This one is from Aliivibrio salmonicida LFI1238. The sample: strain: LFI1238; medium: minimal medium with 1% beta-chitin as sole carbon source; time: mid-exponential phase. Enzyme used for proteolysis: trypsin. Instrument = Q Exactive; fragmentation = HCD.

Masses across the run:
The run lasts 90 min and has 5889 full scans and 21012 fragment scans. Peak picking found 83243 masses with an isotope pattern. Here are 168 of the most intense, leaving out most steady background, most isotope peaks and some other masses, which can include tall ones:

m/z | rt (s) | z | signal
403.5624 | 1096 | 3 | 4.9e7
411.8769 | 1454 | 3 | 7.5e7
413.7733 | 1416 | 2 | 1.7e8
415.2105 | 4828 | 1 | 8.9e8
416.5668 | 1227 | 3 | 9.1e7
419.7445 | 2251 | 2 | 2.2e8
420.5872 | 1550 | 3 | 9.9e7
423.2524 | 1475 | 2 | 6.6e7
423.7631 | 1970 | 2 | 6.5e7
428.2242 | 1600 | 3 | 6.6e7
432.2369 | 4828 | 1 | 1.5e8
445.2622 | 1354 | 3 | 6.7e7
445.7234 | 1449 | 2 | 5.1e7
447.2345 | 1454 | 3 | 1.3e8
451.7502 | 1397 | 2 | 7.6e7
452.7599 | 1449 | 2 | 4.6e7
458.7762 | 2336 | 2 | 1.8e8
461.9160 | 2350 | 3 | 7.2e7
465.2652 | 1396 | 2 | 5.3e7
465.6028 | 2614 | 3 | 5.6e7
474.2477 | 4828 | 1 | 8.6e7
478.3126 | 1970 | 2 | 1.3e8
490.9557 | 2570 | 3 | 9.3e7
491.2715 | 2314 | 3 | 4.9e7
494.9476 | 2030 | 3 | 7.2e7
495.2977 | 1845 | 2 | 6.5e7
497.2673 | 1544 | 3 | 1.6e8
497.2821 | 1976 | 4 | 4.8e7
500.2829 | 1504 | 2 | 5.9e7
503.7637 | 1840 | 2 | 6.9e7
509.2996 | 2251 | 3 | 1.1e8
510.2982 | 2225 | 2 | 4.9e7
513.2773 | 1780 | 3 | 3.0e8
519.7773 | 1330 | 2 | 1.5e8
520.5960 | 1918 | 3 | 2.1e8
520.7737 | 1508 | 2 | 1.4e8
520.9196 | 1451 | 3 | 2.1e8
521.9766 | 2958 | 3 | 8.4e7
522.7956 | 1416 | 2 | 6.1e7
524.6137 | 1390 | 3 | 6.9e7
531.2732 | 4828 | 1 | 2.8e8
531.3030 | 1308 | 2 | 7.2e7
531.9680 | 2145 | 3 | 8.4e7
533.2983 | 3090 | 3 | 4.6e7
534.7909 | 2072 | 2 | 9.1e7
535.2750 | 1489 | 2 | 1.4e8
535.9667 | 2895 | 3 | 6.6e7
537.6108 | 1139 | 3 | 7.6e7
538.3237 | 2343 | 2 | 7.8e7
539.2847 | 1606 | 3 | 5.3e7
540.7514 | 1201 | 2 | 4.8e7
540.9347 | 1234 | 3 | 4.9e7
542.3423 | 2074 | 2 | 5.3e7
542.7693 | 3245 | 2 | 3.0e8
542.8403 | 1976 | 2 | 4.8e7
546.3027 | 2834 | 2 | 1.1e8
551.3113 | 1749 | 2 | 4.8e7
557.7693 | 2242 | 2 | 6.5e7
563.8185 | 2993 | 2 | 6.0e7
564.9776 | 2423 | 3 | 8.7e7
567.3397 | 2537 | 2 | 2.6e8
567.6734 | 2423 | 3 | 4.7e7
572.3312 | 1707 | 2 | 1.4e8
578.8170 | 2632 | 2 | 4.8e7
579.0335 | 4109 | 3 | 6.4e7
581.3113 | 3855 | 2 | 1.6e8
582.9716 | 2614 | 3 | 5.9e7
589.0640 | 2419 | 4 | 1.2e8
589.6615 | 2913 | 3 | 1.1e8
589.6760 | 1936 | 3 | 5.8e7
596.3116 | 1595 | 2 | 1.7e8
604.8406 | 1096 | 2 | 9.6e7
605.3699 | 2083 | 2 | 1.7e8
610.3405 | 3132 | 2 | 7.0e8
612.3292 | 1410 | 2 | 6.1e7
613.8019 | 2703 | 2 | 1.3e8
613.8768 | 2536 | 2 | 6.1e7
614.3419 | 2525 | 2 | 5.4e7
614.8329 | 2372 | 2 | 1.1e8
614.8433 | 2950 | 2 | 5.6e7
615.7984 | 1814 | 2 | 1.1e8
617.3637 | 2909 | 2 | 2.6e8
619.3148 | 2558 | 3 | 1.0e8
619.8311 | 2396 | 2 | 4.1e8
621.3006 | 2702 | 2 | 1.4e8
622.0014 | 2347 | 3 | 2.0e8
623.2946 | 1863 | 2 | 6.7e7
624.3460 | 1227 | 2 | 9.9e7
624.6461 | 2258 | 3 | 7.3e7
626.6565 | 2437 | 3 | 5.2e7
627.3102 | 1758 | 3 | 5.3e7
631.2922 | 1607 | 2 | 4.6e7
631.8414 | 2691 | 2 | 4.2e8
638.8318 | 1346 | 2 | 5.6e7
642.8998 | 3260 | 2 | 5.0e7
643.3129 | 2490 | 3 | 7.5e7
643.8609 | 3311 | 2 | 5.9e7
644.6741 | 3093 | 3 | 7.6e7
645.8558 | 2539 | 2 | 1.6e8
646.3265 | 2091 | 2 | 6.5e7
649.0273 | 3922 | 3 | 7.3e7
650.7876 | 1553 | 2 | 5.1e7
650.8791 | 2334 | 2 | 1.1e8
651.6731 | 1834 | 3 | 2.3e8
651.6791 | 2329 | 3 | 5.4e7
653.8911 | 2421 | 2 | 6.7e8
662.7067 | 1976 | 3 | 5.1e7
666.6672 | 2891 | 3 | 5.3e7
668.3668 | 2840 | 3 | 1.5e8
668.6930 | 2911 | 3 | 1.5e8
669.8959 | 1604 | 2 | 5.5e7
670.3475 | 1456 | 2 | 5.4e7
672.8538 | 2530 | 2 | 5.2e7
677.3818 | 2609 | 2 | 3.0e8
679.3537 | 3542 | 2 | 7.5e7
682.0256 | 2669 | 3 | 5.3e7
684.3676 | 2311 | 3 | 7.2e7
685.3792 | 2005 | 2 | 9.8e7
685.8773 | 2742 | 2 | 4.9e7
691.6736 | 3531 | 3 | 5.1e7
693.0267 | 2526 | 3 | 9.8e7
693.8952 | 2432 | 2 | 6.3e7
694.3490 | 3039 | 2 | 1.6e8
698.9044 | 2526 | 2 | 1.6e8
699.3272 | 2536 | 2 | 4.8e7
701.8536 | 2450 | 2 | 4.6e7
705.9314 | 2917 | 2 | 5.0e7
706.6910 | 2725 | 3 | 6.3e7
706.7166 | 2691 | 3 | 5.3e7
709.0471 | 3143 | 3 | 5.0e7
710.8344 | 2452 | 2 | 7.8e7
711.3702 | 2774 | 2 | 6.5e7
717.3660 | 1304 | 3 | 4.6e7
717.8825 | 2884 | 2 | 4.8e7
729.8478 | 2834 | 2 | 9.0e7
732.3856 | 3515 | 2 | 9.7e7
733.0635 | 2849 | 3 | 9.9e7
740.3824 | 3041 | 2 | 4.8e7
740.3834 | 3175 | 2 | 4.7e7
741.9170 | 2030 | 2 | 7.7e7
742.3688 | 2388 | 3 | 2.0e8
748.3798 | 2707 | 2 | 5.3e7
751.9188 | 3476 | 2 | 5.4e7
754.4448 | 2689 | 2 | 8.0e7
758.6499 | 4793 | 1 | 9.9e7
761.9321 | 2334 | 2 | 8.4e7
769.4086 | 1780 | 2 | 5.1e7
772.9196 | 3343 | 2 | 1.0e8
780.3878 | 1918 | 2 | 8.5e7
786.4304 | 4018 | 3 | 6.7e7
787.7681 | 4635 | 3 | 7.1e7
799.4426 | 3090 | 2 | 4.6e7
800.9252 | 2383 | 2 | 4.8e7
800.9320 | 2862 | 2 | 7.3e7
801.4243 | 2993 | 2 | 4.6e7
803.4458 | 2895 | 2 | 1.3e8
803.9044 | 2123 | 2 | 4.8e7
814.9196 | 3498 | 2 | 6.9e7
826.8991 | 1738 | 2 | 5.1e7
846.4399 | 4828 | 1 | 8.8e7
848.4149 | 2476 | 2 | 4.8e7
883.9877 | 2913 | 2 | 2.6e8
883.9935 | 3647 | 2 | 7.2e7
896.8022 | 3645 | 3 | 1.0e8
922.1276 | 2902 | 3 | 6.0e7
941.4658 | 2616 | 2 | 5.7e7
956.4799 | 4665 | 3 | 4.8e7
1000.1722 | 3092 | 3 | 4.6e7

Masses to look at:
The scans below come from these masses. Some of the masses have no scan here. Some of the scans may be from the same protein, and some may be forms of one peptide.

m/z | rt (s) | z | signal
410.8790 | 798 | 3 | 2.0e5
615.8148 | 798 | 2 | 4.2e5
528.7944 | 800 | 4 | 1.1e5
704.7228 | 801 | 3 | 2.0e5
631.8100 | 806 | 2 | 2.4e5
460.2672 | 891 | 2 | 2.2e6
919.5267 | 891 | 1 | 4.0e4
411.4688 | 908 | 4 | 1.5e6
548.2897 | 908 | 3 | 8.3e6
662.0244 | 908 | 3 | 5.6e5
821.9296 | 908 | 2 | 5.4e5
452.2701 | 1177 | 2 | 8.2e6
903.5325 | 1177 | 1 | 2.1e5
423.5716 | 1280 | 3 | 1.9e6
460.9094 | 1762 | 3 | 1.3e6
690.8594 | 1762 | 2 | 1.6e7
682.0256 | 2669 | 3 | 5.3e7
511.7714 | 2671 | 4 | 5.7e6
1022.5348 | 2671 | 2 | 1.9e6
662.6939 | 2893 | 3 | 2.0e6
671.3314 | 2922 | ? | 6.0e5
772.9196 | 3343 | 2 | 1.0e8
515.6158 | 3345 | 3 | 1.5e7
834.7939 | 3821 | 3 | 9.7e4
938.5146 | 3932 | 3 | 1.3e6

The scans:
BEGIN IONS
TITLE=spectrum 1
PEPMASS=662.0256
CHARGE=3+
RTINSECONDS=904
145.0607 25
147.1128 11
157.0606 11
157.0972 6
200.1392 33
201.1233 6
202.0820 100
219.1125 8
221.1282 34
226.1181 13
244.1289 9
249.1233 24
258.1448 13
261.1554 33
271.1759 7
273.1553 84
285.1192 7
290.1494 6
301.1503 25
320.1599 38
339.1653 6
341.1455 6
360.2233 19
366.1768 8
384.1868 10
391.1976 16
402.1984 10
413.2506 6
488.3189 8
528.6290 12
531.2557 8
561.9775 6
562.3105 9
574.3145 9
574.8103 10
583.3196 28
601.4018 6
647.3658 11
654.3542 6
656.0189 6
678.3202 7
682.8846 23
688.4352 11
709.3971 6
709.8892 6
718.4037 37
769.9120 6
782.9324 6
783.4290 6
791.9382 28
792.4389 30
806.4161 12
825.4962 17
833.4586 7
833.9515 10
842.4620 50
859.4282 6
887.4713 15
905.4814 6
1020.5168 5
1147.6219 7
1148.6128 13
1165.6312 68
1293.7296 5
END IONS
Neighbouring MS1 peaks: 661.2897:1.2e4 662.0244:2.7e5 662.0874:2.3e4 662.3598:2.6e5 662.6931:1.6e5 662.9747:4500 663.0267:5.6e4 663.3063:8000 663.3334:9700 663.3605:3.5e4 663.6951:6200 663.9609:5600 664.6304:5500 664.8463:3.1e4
Candidates, best first:
1. SGGVTFAAKPQDHSLKVNK: 0.99
What each peak is: y1 147.1128, y2 261.1554, y3 360.2233, y4 488.3189, y5 601.4018, y6 688.4352, y7 825.4962, y7^2 413.2506, y10 1165.6312, y10^2 583.3196, y11 1293.7296, y11^2 647.3658, y12^2 682.8846, y13^2 718.4037, y14^2 791.9382, y15^2 842.4620, b2 145.0607, b3 202.0820, b4 301.1503, b5 402.1984, y2-NH3 244.1289, y10-H2O 1147.6219, y10-NH3 1148.6128, y10-H2O^2 574.3145, y10-NH3^2 574.8103, y13-H2O^2 709.3971, y13-NH3^2 709.8892, y14-H2O^2 782.9324, y14-NH3^2 783.4290, y15-H2O^2 833.4586, y15-NH3^2 833.9515, b5-H2O 384.1868, b6-H2O 531.2557, a4 273.1553, parent-H2O^3 656.0189, int. GV 157.0972, int. AK 200.1392, int. VT 201.1233, int. FA 219.1125, int. TF-CO 221.1282, int. PQ 226.1181, int. TF 249.1233, int. GVT 258.1448, int. AAK 271.1759, int. FAA 290.1494, int. TFA 320.1599, int. PQD 341.1455, int. TFAA 391.1976, int. PQDHSL 678.3202, y14^2 13C 792.4389

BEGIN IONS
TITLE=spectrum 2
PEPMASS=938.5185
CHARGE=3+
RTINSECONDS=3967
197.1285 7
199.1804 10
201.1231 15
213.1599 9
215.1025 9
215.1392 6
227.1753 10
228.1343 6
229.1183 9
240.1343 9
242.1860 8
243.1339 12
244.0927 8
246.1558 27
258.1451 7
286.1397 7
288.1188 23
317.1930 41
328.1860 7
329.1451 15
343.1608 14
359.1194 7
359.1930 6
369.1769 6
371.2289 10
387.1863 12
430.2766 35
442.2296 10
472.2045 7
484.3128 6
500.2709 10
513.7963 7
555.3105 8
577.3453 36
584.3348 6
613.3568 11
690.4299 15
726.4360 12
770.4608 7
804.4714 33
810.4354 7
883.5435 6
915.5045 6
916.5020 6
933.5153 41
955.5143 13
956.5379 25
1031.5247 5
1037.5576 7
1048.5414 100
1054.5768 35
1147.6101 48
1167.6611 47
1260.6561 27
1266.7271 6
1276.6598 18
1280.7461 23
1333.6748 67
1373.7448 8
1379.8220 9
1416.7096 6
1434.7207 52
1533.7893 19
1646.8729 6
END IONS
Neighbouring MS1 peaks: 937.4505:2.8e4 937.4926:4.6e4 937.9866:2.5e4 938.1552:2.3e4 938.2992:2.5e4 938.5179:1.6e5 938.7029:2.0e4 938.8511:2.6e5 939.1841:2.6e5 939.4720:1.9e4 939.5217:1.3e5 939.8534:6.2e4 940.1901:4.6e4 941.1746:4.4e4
Candidates, best first:
1. LKELELNDVLIVTGEVDENLFLAAR: 0.99
What each peak is: y2 246.1558, y3 317.1930, y4 430.2766, y5 577.3453, y6 690.4299, y7 804.4714, y8 933.5153, y9 1048.5414, y10 1147.6101, y11 1276.6598, y12 1333.6748, y13 1434.7207, y14 1533.7893, y15 1646.8729, b2 242.1860, b3 371.2289, b4 484.3128, b5 613.3568, b6 726.4360, b8 955.5143, b9 1054.5768, b10 1167.6611, b10^2 584.3348, b11 1280.7461, b12 1379.8220, y8-H2O 915.5045, y9-NH3 1031.5247, y13-H2O 1416.7096, b9-NH3 1037.5576, int. LI-CO 199.1804, int. VT 201.1231, int. VL 213.1599, int. DV 215.1025, int. EL-CO 215.1392, int. LI 227.1753, int. LN 228.1343, int. EV 229.1183, int. KE-H2O 240.1343, int. EL 243.1339, int. EN 244.0927, int. KE 258.1451, int. GEV 286.1397, int. TGE 288.1188, int. DVL 328.1860, int. NDV 329.1451, int. LND 343.1608, int. DEN 359.1194, int. VTGE 387.1863, int. LNDV 442.2296, int. ELND 472.2045, int. KELE 500.2709, y8-H2O 13C 916.5020

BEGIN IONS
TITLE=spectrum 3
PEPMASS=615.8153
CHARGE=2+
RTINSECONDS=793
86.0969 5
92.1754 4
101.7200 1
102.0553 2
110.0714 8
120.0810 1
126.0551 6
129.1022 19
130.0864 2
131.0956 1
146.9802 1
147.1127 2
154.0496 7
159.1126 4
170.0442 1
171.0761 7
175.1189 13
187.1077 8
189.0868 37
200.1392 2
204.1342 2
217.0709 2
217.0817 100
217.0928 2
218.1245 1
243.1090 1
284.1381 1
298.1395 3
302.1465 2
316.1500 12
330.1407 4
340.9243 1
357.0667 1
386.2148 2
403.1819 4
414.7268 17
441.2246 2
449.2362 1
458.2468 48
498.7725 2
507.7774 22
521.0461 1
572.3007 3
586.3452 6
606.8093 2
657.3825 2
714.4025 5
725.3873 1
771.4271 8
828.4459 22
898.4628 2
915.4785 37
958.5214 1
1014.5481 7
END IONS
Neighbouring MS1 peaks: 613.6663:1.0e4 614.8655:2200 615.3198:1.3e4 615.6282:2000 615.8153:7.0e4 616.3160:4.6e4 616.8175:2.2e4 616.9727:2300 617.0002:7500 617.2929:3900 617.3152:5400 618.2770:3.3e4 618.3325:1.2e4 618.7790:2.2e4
Candidates, best first:
1. SEVSGGGAKPWR: 0.99
What each peak is: y1 175.1189, y3 458.2468, y4 586.3452, y5 657.3825, y6 714.4025, y7 771.4271, y7^2 386.2148, y8 828.4459, y8^2 414.7268, y9 915.4785, y10 1014.5481, y10^2 507.7774, y11^2 572.3007, b2 217.0817, b3 316.1500, b4 403.1819, y3-NH3 441.2246, y9-H2O^2 449.2362, y10-H2O^2 498.7725, b3-H2O 298.1395, a2 189.0868, parent-H2O^2 606.8093, int. VS-CO 159.1126, int. VS 187.1077, int. AK 200.1392, int. GGGA 243.1090, int. PW 284.1381, E immonium 102.0553

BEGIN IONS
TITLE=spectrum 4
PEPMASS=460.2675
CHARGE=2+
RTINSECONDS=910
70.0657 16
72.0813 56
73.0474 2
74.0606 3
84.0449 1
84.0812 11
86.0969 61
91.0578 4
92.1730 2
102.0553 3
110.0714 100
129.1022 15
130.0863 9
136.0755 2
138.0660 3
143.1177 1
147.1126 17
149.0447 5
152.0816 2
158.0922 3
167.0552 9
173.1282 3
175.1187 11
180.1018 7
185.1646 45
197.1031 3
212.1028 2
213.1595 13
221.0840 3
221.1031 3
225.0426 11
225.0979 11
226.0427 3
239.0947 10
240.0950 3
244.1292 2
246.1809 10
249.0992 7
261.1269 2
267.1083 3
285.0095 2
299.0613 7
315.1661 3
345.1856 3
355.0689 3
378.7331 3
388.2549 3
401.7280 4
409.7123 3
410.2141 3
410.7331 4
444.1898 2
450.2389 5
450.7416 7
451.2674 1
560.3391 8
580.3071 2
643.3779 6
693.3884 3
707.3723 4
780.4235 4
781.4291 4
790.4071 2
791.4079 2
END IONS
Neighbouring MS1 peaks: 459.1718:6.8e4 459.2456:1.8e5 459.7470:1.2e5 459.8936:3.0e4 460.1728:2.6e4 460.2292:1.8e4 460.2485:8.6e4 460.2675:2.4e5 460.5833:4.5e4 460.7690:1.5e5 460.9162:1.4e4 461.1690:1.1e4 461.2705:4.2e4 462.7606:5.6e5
Candidates, best first:
1. VLM[Oxidation]TAAAVK: 0.99
What each peak is: y1 147.1126, y2 246.1809, y4 388.2549, y6 560.3391, y7 707.3723, y8^2 410.7331, b2 213.1595, y1-H2O 129.1022, y1-NH3 130.0863, y7-CH4SO 643.3779, y7-H2O^2 345.1856, y8-CH4SO^2 378.7331, y8-H2O^2 401.7280, a2 185.1646, int. TAA 244.1292, int. LM[Oxidation] 261.1269, int. TAAA 315.1661, V immonium 72.0813, T immonium 74.0606, K-NH3 immonium 84.0812, L/I immonium 86.0969
Probably co-isolated: HSIEYLR [z=2] - y1 175.1187, b2 225.0979, y3 451.2674, y4 580.3071, y5 693.3884, y6 780.4235

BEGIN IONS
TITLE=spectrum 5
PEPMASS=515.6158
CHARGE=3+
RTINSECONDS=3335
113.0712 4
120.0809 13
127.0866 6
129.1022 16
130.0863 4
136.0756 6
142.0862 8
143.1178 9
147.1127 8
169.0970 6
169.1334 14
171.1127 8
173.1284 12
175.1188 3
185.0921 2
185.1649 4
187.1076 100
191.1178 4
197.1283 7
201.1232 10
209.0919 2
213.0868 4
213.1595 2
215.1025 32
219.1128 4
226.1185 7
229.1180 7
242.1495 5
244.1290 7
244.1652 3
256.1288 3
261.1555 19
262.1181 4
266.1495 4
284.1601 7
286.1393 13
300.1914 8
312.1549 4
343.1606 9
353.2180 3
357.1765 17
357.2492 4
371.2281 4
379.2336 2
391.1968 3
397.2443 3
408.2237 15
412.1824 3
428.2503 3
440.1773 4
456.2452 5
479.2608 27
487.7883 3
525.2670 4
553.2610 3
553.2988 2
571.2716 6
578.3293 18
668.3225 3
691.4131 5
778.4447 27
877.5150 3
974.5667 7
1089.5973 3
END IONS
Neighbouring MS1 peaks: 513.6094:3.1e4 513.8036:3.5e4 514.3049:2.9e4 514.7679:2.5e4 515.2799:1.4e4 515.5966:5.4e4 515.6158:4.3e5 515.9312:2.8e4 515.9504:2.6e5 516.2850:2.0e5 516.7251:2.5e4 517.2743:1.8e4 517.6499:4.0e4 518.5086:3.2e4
Candidates, best first:
1. DVAGIDPVSLVAFNK: 0.99
What each peak is: y1 147.1127, y2 261.1555, y3 408.2237, y4 479.2608, y5 578.3293, y6 691.4131, y7 778.4447, y8 877.5150, y9 974.5667, y9^2 487.7883, y10 1089.5973, b2 215.1025, b3 286.1393, b4 343.1606, b5 456.2452, b6 571.2716, b7 668.3225, y1-H2O 129.1022, y1-NH3 130.0863, y2-NH3 244.1290, y3-NH3 391.1968, b6-H2O 553.2610, a2 187.1076, a5 428.2503, int. VA-CO 143.1178, int. PV-CO 169.1334, int. VA 171.1127, int. SL-CO 173.1284, int. DP-CO 185.0921, int. LV-CO 185.1649, int. AF-CO 191.1178, int. PV 197.1283, int. SL 201.1232, int. DP 213.0868, int. LV 213.1595, int. AF 219.1128, int. ID 229.1180, int. AGI 242.1495, int. FN 262.1181, int. PVS-H2O 266.1495, int. PVS 284.1601, int. VSL 300.1914, int. DPV 312.1549, int. AGID 357.1765, int. SLVA 371.2281, int. PVSL 397.2443, F immonium 120.0809

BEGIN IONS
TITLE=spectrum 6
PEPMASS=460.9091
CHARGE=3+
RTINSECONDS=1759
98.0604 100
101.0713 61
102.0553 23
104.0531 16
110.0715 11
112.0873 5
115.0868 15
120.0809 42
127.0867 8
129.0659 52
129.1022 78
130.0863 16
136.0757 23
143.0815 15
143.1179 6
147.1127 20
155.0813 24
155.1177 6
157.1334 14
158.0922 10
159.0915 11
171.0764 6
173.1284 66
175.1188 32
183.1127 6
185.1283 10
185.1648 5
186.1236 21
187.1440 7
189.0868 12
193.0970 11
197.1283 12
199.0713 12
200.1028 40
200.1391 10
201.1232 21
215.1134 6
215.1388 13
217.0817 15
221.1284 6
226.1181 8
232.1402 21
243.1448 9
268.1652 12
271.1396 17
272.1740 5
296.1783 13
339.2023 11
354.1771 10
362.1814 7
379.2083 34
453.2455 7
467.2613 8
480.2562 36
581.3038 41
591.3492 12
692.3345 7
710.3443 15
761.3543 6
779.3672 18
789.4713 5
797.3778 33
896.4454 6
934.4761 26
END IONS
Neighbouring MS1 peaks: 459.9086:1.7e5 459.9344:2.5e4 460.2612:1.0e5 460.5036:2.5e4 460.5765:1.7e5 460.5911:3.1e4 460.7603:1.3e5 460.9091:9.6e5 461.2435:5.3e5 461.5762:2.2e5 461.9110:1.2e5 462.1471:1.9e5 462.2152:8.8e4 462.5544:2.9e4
Candidates, best first:
1. GAAALTVSETTFGR: 0.99
What each peak is: y1 175.1188, y2 232.1402, y3 379.2083, y4 480.2562, y5 581.3038, y6 710.3443, y7 797.3778, y8 896.4454, b2 129.0659, b3 200.1028, b4 271.1396, y1-NH3 158.0922, y2-NH3 215.1134, y3-NH3 362.1814, y6-H2O 692.3345, y7-H2O 779.3672, b6-H2O 467.2613, a2 101.0713, a4 243.1448, E immonium 102.0553, R-NH3 immonium 112.0873, F immonium 120.0809

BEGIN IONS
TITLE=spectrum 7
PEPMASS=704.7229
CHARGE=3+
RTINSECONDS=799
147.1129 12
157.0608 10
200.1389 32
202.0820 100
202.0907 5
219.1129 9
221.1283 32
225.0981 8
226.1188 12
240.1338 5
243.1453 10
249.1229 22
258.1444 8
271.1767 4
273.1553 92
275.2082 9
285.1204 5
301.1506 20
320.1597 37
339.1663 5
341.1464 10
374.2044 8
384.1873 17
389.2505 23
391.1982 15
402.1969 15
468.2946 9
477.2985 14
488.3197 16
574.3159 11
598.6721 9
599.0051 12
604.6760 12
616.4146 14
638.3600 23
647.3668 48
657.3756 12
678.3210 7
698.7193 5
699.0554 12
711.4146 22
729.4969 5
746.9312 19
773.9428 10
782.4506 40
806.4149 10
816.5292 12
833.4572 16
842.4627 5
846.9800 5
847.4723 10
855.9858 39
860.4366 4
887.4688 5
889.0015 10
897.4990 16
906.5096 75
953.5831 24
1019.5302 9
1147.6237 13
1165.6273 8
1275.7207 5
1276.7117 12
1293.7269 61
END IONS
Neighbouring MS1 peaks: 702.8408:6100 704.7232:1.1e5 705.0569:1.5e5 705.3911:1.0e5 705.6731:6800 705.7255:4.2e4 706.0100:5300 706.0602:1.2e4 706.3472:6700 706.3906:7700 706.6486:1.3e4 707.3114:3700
Against scan 1, this peptide measures about 128.09 Da heavier. Recurring here: that scan's b3, b4, b5 and y1. Moved by the same mass: scan 1's y2 to 389.2505 (y3 here), y3 to 488.3197 (y4 here), y4 to 616.4146 (y5 here), y5 to 729.4969 (y6 here), y6 to 816.5292 (y7 here).
Candidates, best first:
1. SGGVTFAAKPQDHSLKVNKK: 0.99
What each peak is: y1 147.1129, y2 275.2082, y3 389.2505, y4 488.3197, y5 616.4146, y6 729.4969, y7 816.5292, y8 953.5831, y8^2 477.2985, y11 1293.7269, y11^2 647.3668, y12^2 711.4146, y13^2 746.9312, y14^2 782.4506, y15^2 855.9858, y16^2 906.5096, b3 202.0820, b4 301.1506, b5 402.1969, y8-H2O^2 468.2946, y11-H2O 1275.7207, y11-NH3 1276.7117, y11-H2O^2 638.3600, y14-NH3^2 773.9428, y15-H2O^2 846.9800, y15-NH3^2 847.4723, y16-H2O^2 897.4990, b5-H2O 384.1873, a4 273.1553, a5 374.2044, parent-H2O^3 698.7193, int. AK 200.1389, int. FA 219.1129, int. TF-CO 221.1283, int. HS 225.0981, int. PQ 226.1188, int. GVT-H2O 240.1338, int. NK 243.1453, int. TF 249.1229, int. GVT 258.1444, int. AAK 271.1767, int. TFA 320.1597, int. PQD 341.1464, int. TFAA 391.1982, int. PQDHSL 678.3210, parent-H2O^3 13C 699.0554

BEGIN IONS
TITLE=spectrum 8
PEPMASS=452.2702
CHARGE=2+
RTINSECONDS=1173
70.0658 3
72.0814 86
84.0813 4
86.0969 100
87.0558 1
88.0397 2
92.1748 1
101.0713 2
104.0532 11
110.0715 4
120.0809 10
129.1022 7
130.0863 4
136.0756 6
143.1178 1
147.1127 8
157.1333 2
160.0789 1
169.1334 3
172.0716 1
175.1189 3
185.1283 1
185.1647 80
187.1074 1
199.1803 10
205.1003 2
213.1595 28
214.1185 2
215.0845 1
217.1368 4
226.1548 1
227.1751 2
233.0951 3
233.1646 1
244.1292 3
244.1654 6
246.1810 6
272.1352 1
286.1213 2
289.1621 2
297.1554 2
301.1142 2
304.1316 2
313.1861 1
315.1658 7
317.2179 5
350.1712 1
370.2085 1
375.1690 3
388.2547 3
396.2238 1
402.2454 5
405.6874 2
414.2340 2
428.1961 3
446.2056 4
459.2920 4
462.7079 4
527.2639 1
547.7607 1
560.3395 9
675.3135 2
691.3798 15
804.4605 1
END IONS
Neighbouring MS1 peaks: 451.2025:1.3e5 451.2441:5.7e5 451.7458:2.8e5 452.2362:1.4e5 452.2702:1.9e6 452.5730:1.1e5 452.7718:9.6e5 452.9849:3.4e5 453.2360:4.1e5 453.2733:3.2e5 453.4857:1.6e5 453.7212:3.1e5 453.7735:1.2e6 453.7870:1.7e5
Compared with scan 4, the neutral mass is about 15.99 Da lighter. Recurring here: that scan's b2, y1, y2, y4 and y6. Shifted by that mass: that scan's y7 to 691.3798.
Candidates, best first:
1. VLMTAAAVK: 0.99
What each peak is: y1 147.1127, y2 246.1810, y3 317.2179, y4 388.2547, y5 459.2920, y6 560.3395, y7 691.3798, y8 804.4605, b2 213.1595, y1-H2O 129.1022, y1-NH3 130.0863, a2 185.1647, int. MT-CO 205.1003, int. AAA 214.1185, int. MT-H2O 215.0845, int. MT 233.0951, int. TAA 244.1292, int. MTA-H2O 286.1213, int. MTA 304.1316, int. AAAV 313.1861, int. TAAA 315.1658, int. MTAA 375.1690, V immonium 72.0814, K-NH3 immonium 84.0813, L/I immonium 86.0969, M immonium 104.0532

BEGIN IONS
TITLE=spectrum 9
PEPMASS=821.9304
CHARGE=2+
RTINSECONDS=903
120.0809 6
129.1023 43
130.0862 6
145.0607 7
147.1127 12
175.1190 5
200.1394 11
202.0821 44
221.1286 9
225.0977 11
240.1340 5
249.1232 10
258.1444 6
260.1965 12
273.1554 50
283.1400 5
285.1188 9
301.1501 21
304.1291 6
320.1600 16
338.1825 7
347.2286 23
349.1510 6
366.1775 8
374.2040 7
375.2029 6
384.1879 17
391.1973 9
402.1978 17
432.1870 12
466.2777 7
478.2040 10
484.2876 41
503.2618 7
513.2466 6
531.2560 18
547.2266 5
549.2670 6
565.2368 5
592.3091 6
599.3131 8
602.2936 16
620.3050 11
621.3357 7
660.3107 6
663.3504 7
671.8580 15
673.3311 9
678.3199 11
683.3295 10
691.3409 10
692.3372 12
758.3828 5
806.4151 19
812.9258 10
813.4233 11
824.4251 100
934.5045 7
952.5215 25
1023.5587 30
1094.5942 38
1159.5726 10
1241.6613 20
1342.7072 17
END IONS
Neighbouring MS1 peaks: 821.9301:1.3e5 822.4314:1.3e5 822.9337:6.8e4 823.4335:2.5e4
Relative to scan 1, this peptide measures about 341.21 Da lighter. Shared peaks include scan 1's b2, b3, b4, b5 and y1. Moved by the same mass: scan 1's y5 to 260.1965 (y2 here), y6 to 347.2286 (y3 here), y7 to 484.2876 (y4 here), y10 to 824.4251 (y7 here), y11 to 952.5215 (y8 here).
Candidates, best first:
1. SGGVTFAAKPQDHSLK: 0.99
What each peak is: y1 147.1127, y2 260.1965, y3 347.2286, y4 484.2876, y5 599.3131, y7 824.4251, y8 952.5215, y9 1023.5587, y10 1094.5942, y11 1241.6613, y11^2 621.3357, y12 1342.7072, y12^2 671.8580, b2 145.0607, b3 202.0821, b4 301.1501, b5 402.1978, b6 549.2670, b7 620.3050, b8 691.3409, b12 1159.5726, b14^2 692.3372, y1-H2O 129.1023, y1-NH3 130.0862, y4-H2O 466.2777, y7-H2O 806.4151, y8-H2O 934.5045, y12-NH3^2 663.3504, b4-H2O 283.1400, b5-H2O 384.1879, b6-H2O 531.2560, b7-H2O 602.2936, b8-H2O 673.3311, b14-H2O^2 683.3295, a4 273.1554, a5 374.2040, a7 592.3091, parent-H2O^2 812.9258, parent-NH3^2 813.4233, int. AK 200.1394, int. TF-CO 221.1286, int. HS 225.0977, int. GVT-H2O 240.1340, int. TF 249.1232, int. GVT 258.1444, int. TFA 320.1600, int. HSL 338.1825, int. TFAA 391.1973, int. PQDH 478.2040, int. PQDHS 565.2368, int. PQDHSL 678.3199, F immonium 120.0809

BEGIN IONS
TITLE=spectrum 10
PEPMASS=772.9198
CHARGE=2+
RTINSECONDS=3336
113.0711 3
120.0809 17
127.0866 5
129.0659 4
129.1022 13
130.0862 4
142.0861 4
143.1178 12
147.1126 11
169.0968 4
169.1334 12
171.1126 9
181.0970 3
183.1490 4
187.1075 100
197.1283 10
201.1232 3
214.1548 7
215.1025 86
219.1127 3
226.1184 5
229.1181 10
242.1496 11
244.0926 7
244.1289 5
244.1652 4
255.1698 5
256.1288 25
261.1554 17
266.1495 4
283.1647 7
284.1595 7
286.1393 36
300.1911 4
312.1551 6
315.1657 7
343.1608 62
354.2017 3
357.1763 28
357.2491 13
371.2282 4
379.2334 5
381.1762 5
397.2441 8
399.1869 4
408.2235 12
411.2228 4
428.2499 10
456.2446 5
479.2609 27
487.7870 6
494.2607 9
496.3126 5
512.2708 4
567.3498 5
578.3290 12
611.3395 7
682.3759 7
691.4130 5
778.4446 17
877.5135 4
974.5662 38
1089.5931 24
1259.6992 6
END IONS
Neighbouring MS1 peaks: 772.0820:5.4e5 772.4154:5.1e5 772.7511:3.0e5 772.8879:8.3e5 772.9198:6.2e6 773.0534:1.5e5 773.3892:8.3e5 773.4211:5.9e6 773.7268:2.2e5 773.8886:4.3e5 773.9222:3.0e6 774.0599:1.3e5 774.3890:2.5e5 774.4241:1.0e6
The same neutral mass as scan 5, in a different charge state and at about the same time. Recurring here: that scan's y4, y5, y6, y7, y8, y9, y9^2 and y10.
Candidates, best first:
1. DVAGIDPVSLVAFNK: 0.99
What each peak is: y1 147.1126, y2 261.1554, y3 408.2235, y4 479.2609, y5 578.3290, y6 691.4130, y7 778.4446, y8 877.5135, y9 974.5662, y9^2 487.7870, y10 1089.5931, y12 1259.6992, b2 215.1025, b3 286.1393, b4 343.1608, b5 456.2446, y1-H2O 129.1022, y1-NH3 130.0862, y2-NH3 244.1289, a2 187.1075, a4 315.1657, a5 428.2499, int. AG 129.0659, int. VA-CO 143.1178, int. PV-CO 169.1334, int. VA 171.1126, int. PV 197.1283, int. SL 201.1232, int. AF 219.1127, int. ID 229.1181, int. AGI 242.1496, int. PVS-H2O 266.1495, int. PVS 284.1595, int. VSL 300.1911, int. DPV 312.1551, int. AGID 357.1763, int. SLVA 371.2282, int. PVSL 397.2441, int. DPVS 399.1869, int. PVSLV 496.3126, int. PVSLVA 567.3498, F immonium 120.0809

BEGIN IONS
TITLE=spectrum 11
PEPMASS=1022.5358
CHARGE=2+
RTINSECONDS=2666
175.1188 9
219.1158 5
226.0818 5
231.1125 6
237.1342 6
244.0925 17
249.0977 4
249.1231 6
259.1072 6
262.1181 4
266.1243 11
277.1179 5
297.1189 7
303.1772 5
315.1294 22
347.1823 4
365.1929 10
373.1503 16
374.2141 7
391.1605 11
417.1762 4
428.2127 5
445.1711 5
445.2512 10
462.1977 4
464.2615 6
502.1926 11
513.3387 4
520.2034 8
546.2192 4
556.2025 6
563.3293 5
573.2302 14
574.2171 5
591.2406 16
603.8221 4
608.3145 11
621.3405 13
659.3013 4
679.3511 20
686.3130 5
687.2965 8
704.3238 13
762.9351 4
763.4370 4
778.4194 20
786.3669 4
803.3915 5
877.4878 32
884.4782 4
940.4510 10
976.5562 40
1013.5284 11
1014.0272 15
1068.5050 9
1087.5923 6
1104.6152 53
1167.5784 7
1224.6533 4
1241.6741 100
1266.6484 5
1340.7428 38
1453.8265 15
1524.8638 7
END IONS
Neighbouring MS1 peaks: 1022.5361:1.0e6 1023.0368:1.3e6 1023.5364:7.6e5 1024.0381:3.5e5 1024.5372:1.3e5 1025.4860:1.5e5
Candidates, best first:
1. EFNEALVHQVVVAYAAGAR: 0.99
What each peak is: y1 175.1188, y3 303.1772, y4 374.2141, y5 445.2512, y6 608.3145, y7 679.3511, y8 778.4194, y9 877.4878, y10 976.5562, y11 1104.6152, y12 1241.6741, y12^2 621.3405, y13 1340.7428, y14 1453.8265, y15 1524.8638, y15^2 762.9351, y17^2 884.4782, b2 277.1179, b3 391.1605, b4 520.2034, b5 591.2406, b6 704.3238, b7 803.3915, b8 940.4510, b9 1068.5050, b10 1167.5784, b11 1266.6484, y11-NH3 1087.5923, y12-NH3 1224.6533, b2-H2O 259.1072, b3-H2O 373.1503, b4-H2O 502.1926, b5-H2O 573.2302, b5-NH3 574.2171, b6-H2O 686.3130, b6-NH3 687.2965, b7-NH3 786.3669, a2 249.1231, parent-H2O^2 1013.5284, parent-NH3^2 1014.0272, int. NE-H2O 226.0818, int. VH 237.1342, int. NE 244.0925, int. FN 262.1181, int. HQ 266.1243, int. NEA-H2O 297.1189, int. NEA 315.1294, int. VHQ 365.1929, int. NEAL 428.2127, int. FNEA 462.1977, int. VHQV 464.2615, y15^2 13C 763.4370

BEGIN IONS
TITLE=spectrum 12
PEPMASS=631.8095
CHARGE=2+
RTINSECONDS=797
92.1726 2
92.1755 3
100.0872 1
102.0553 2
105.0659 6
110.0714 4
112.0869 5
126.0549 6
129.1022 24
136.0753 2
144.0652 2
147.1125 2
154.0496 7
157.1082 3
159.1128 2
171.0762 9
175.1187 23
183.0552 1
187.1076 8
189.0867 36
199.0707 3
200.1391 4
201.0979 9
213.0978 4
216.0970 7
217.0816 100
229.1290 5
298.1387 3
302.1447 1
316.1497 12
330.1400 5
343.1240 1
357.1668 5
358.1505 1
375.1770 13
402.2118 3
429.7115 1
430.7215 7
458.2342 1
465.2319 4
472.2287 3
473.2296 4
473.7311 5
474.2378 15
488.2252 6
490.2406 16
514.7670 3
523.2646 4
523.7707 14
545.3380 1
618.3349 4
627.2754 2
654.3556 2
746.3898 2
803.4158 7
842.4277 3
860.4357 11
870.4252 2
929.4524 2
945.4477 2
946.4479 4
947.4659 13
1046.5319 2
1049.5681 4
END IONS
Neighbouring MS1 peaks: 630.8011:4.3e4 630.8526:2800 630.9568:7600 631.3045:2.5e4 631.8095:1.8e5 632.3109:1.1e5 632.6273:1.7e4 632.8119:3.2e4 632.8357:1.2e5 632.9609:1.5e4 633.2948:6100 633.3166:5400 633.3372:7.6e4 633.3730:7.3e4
Compared with scan 3, the neutral mass is about 31.99 Da heavier. Shared peaks include that scan's b2, b3 and y1. Shifted by that mass, divided by the ion's charge: that scan's y3 to 490.2406, y4 to 618.3349, y6 to 746.3898, y7 to 803.4158, y7^2 to 402.2118.
Candidates, best first:
1. SEVSGGGAKPW[Dioxidation]R: 0.90
What each peak is: y1 175.1187, y3 490.2406, y4 618.3349, y6 746.3898, y7 803.4158, y7^2 402.2118, y8 860.4357, y8^2 430.7215, y9 947.4659, y9^2 474.2378, y10 1046.5319, y10^2 523.7707, b2 217.0816, b3 316.1497, b10 870.4252, y1-H2O 157.1082, y2-H2O 375.1770, y3-H2O 472.2287, y9-H2O 929.4524, y9-H2O^2 465.2319, y10-H2O^2 514.7670, b2-H2O 199.0707, b3-H2O 298.1387, b8-H2O 627.2754, a2 189.0867, int. VS-CO 159.1128, int. VS 187.1076, int. AK 200.1391, E immonium 102.0553, R-NH3 immonium 112.0869

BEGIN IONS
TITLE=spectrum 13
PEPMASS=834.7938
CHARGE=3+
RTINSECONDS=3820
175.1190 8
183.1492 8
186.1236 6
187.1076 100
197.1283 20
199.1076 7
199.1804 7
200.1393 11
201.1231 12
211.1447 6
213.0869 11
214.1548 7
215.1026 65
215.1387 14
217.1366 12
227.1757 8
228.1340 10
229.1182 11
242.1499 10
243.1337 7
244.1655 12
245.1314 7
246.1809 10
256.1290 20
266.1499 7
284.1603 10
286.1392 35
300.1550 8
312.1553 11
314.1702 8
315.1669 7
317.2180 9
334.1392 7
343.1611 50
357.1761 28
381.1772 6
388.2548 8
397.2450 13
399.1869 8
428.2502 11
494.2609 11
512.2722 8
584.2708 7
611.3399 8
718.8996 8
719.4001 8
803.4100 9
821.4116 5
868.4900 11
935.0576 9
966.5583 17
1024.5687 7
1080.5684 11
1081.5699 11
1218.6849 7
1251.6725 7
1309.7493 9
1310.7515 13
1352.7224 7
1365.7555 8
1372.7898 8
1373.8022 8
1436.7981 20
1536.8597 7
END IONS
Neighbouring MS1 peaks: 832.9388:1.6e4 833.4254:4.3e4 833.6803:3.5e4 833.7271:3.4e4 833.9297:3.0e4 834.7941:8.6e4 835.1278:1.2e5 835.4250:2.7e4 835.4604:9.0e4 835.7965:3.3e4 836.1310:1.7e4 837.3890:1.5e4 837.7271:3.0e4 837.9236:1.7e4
Candidates, best first:
1. DVAGIDPVSLVAFNK[Carbamidomethyl]VLM[Oxidation]TAAAVK: 0.35
What each peak is: y2 246.1809, y3 317.2180, y4 388.2548, y11 1218.6849, y12 1365.7555, y13 1436.7981, y13^2 718.8996, y16^2 868.4900, y18^2 966.5583, b2 215.1026, b3 286.1392, b4 343.1611, y13-CH4SO 1372.7898, a2 187.1076, a4 315.1669, int. PV 197.1283, int. SL 201.1231, int. DP 213.0869, int. VAG 228.1340, int. ID 229.1182, int. AGI 242.1499, int. PVS-H2O 266.1499, int. PVS 284.1603, int. DPV 312.1553, int. AGID 357.1761, int. PVSL 397.2450, int. DPVS 399.1869, y13^2 13C 719.4001, y13-CH4SO 13C 1373.8022

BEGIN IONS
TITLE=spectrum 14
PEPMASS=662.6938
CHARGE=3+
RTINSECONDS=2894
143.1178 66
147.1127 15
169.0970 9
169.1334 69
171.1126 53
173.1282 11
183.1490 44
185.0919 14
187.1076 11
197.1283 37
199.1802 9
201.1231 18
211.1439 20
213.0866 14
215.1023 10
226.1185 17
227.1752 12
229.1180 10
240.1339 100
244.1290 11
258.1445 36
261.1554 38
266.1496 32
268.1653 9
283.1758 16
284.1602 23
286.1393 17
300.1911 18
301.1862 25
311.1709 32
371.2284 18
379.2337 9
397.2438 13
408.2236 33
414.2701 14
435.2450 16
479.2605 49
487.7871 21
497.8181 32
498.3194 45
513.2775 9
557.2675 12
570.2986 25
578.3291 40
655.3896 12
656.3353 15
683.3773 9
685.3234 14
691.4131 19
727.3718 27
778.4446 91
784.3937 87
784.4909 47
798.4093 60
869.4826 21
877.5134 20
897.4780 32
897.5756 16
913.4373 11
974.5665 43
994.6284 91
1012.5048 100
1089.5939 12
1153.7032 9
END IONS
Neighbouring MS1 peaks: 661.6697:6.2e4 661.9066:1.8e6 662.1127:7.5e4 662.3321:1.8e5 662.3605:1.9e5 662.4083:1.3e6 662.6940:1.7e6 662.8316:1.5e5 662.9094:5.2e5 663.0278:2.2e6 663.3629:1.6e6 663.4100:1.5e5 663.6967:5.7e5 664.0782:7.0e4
Against scan 5, this peptide measures about 441.23 Da heavier. Recurring here: that scan's y4, y5, y6, y7, y8, y9, y9^2 and y10. Shifted by that mass: that scan's b2 to 656.3353 (b6 here), b3 to 727.3718 (b7 here), b4 to 784.3937 (b8 here), b5 to 897.4780 (b9 here), b6 to 1012.5048 (b10 here).
Candidates, best first:
1. VDARDVAGIDPVSLVAFNK: 0.99
What each peak is: y1 147.1127, y2 261.1554, y3 408.2236, y4 479.2605, y4^2 240.1339, y5 578.3291, y6 691.4131, y7 778.4446, y8 877.5134, y9 974.5665, y9^2 487.7871, y10 1089.5939, b2 215.1023, b3 286.1393, b5 557.2675, b6 656.3353, b7 727.3718, b8 784.3937, b9 897.4780, b10 1012.5048, y2-NH3 244.1290, a2 187.1076, a3 258.1445, a9 869.4826, int. PV-CO 169.1334, int. SL-CO 173.1282, int. DP-CO 185.0919, int. PV 197.1283, int. SL 201.1231, int. DP 213.0866, int. ID 229.1180, int. PVS-H2O 266.1496, int. PVS 284.1602, int. VSL 300.1911, int. SLVA 371.2284, int. PVSL 397.2438
Probably co-isolated: GLSAPIGSLLLGPK [z=2] - b2 171.1126, y3 301.1862, y4 414.2701, y8 784.4909, y9 897.5756, y10 994.6284

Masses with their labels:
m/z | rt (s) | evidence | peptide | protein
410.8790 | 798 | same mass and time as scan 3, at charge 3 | SEVSGGGAKPWR | rplD
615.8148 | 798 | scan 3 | SEVSGGGAKPWR | rplD
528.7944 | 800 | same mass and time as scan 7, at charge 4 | SGGVTFAAKPQDHSLKVNKK | rplD
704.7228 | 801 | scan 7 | SGGVTFAAKPQDHSLKVNKK | rplD
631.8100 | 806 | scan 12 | SEVSGGGAKPW[Dioxidation]R | rplD
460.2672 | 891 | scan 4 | VLM[Oxidation]TAAAVK | rplD
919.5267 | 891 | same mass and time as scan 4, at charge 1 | VLM[Oxidation]TAAAVK | rplD
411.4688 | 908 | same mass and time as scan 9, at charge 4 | SGGVTFAAKPQDHSLK | rplD
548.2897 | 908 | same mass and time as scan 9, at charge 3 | SGGVTFAAKPQDHSLK | rplD
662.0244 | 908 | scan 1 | SGGVTFAAKPQDHSLKVNK | rplD
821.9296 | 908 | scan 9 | SGGVTFAAKPQDHSLK | rplD
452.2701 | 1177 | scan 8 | VLMTAAAVK | rplD
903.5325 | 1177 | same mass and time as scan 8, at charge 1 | VLMTAAAVK | rplD
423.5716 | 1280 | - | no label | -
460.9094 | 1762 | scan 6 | GAAALTVSETTFGR | rplD
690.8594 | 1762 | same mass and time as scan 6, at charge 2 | GAAALTVSETTFGR | rplD
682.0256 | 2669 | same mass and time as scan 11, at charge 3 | EFNEALVHQVVVAYAAGAR | rplD
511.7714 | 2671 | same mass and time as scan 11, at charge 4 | EFNEALVHQVVVAYAAGAR | rplD
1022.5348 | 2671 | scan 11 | EFNEALVHQVVVAYAAGAR | rplD
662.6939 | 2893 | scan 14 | VDARDVAGIDPVSLVAFNK | rplD
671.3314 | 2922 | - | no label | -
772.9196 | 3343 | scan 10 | DVAGIDPVSLVAFNK | rplD
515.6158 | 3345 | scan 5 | DVAGIDPVSLVAFNK | rplD
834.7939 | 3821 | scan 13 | DVAGIDPVSLVAFNK[Carbamidomethyl]VLM[Oxidation]TAAAVK (only a guess) | rplD, if the peptide is right
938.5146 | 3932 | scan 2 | LKELELNDVLIVTGEVDENLFLAAR | rplD

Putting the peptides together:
- Scans 1, 2, 3, 4, 5, 6, 7, 8, 9, 10, 11, 12 and 14: 10 peptides of Large ribosomal subunit protein uL4 (rplD, B6EPS6). These scans cover residues 7-39, 49-60, 79-98, 137-161 and 166-193 of its 200 residues. Scan 13 may belong here too.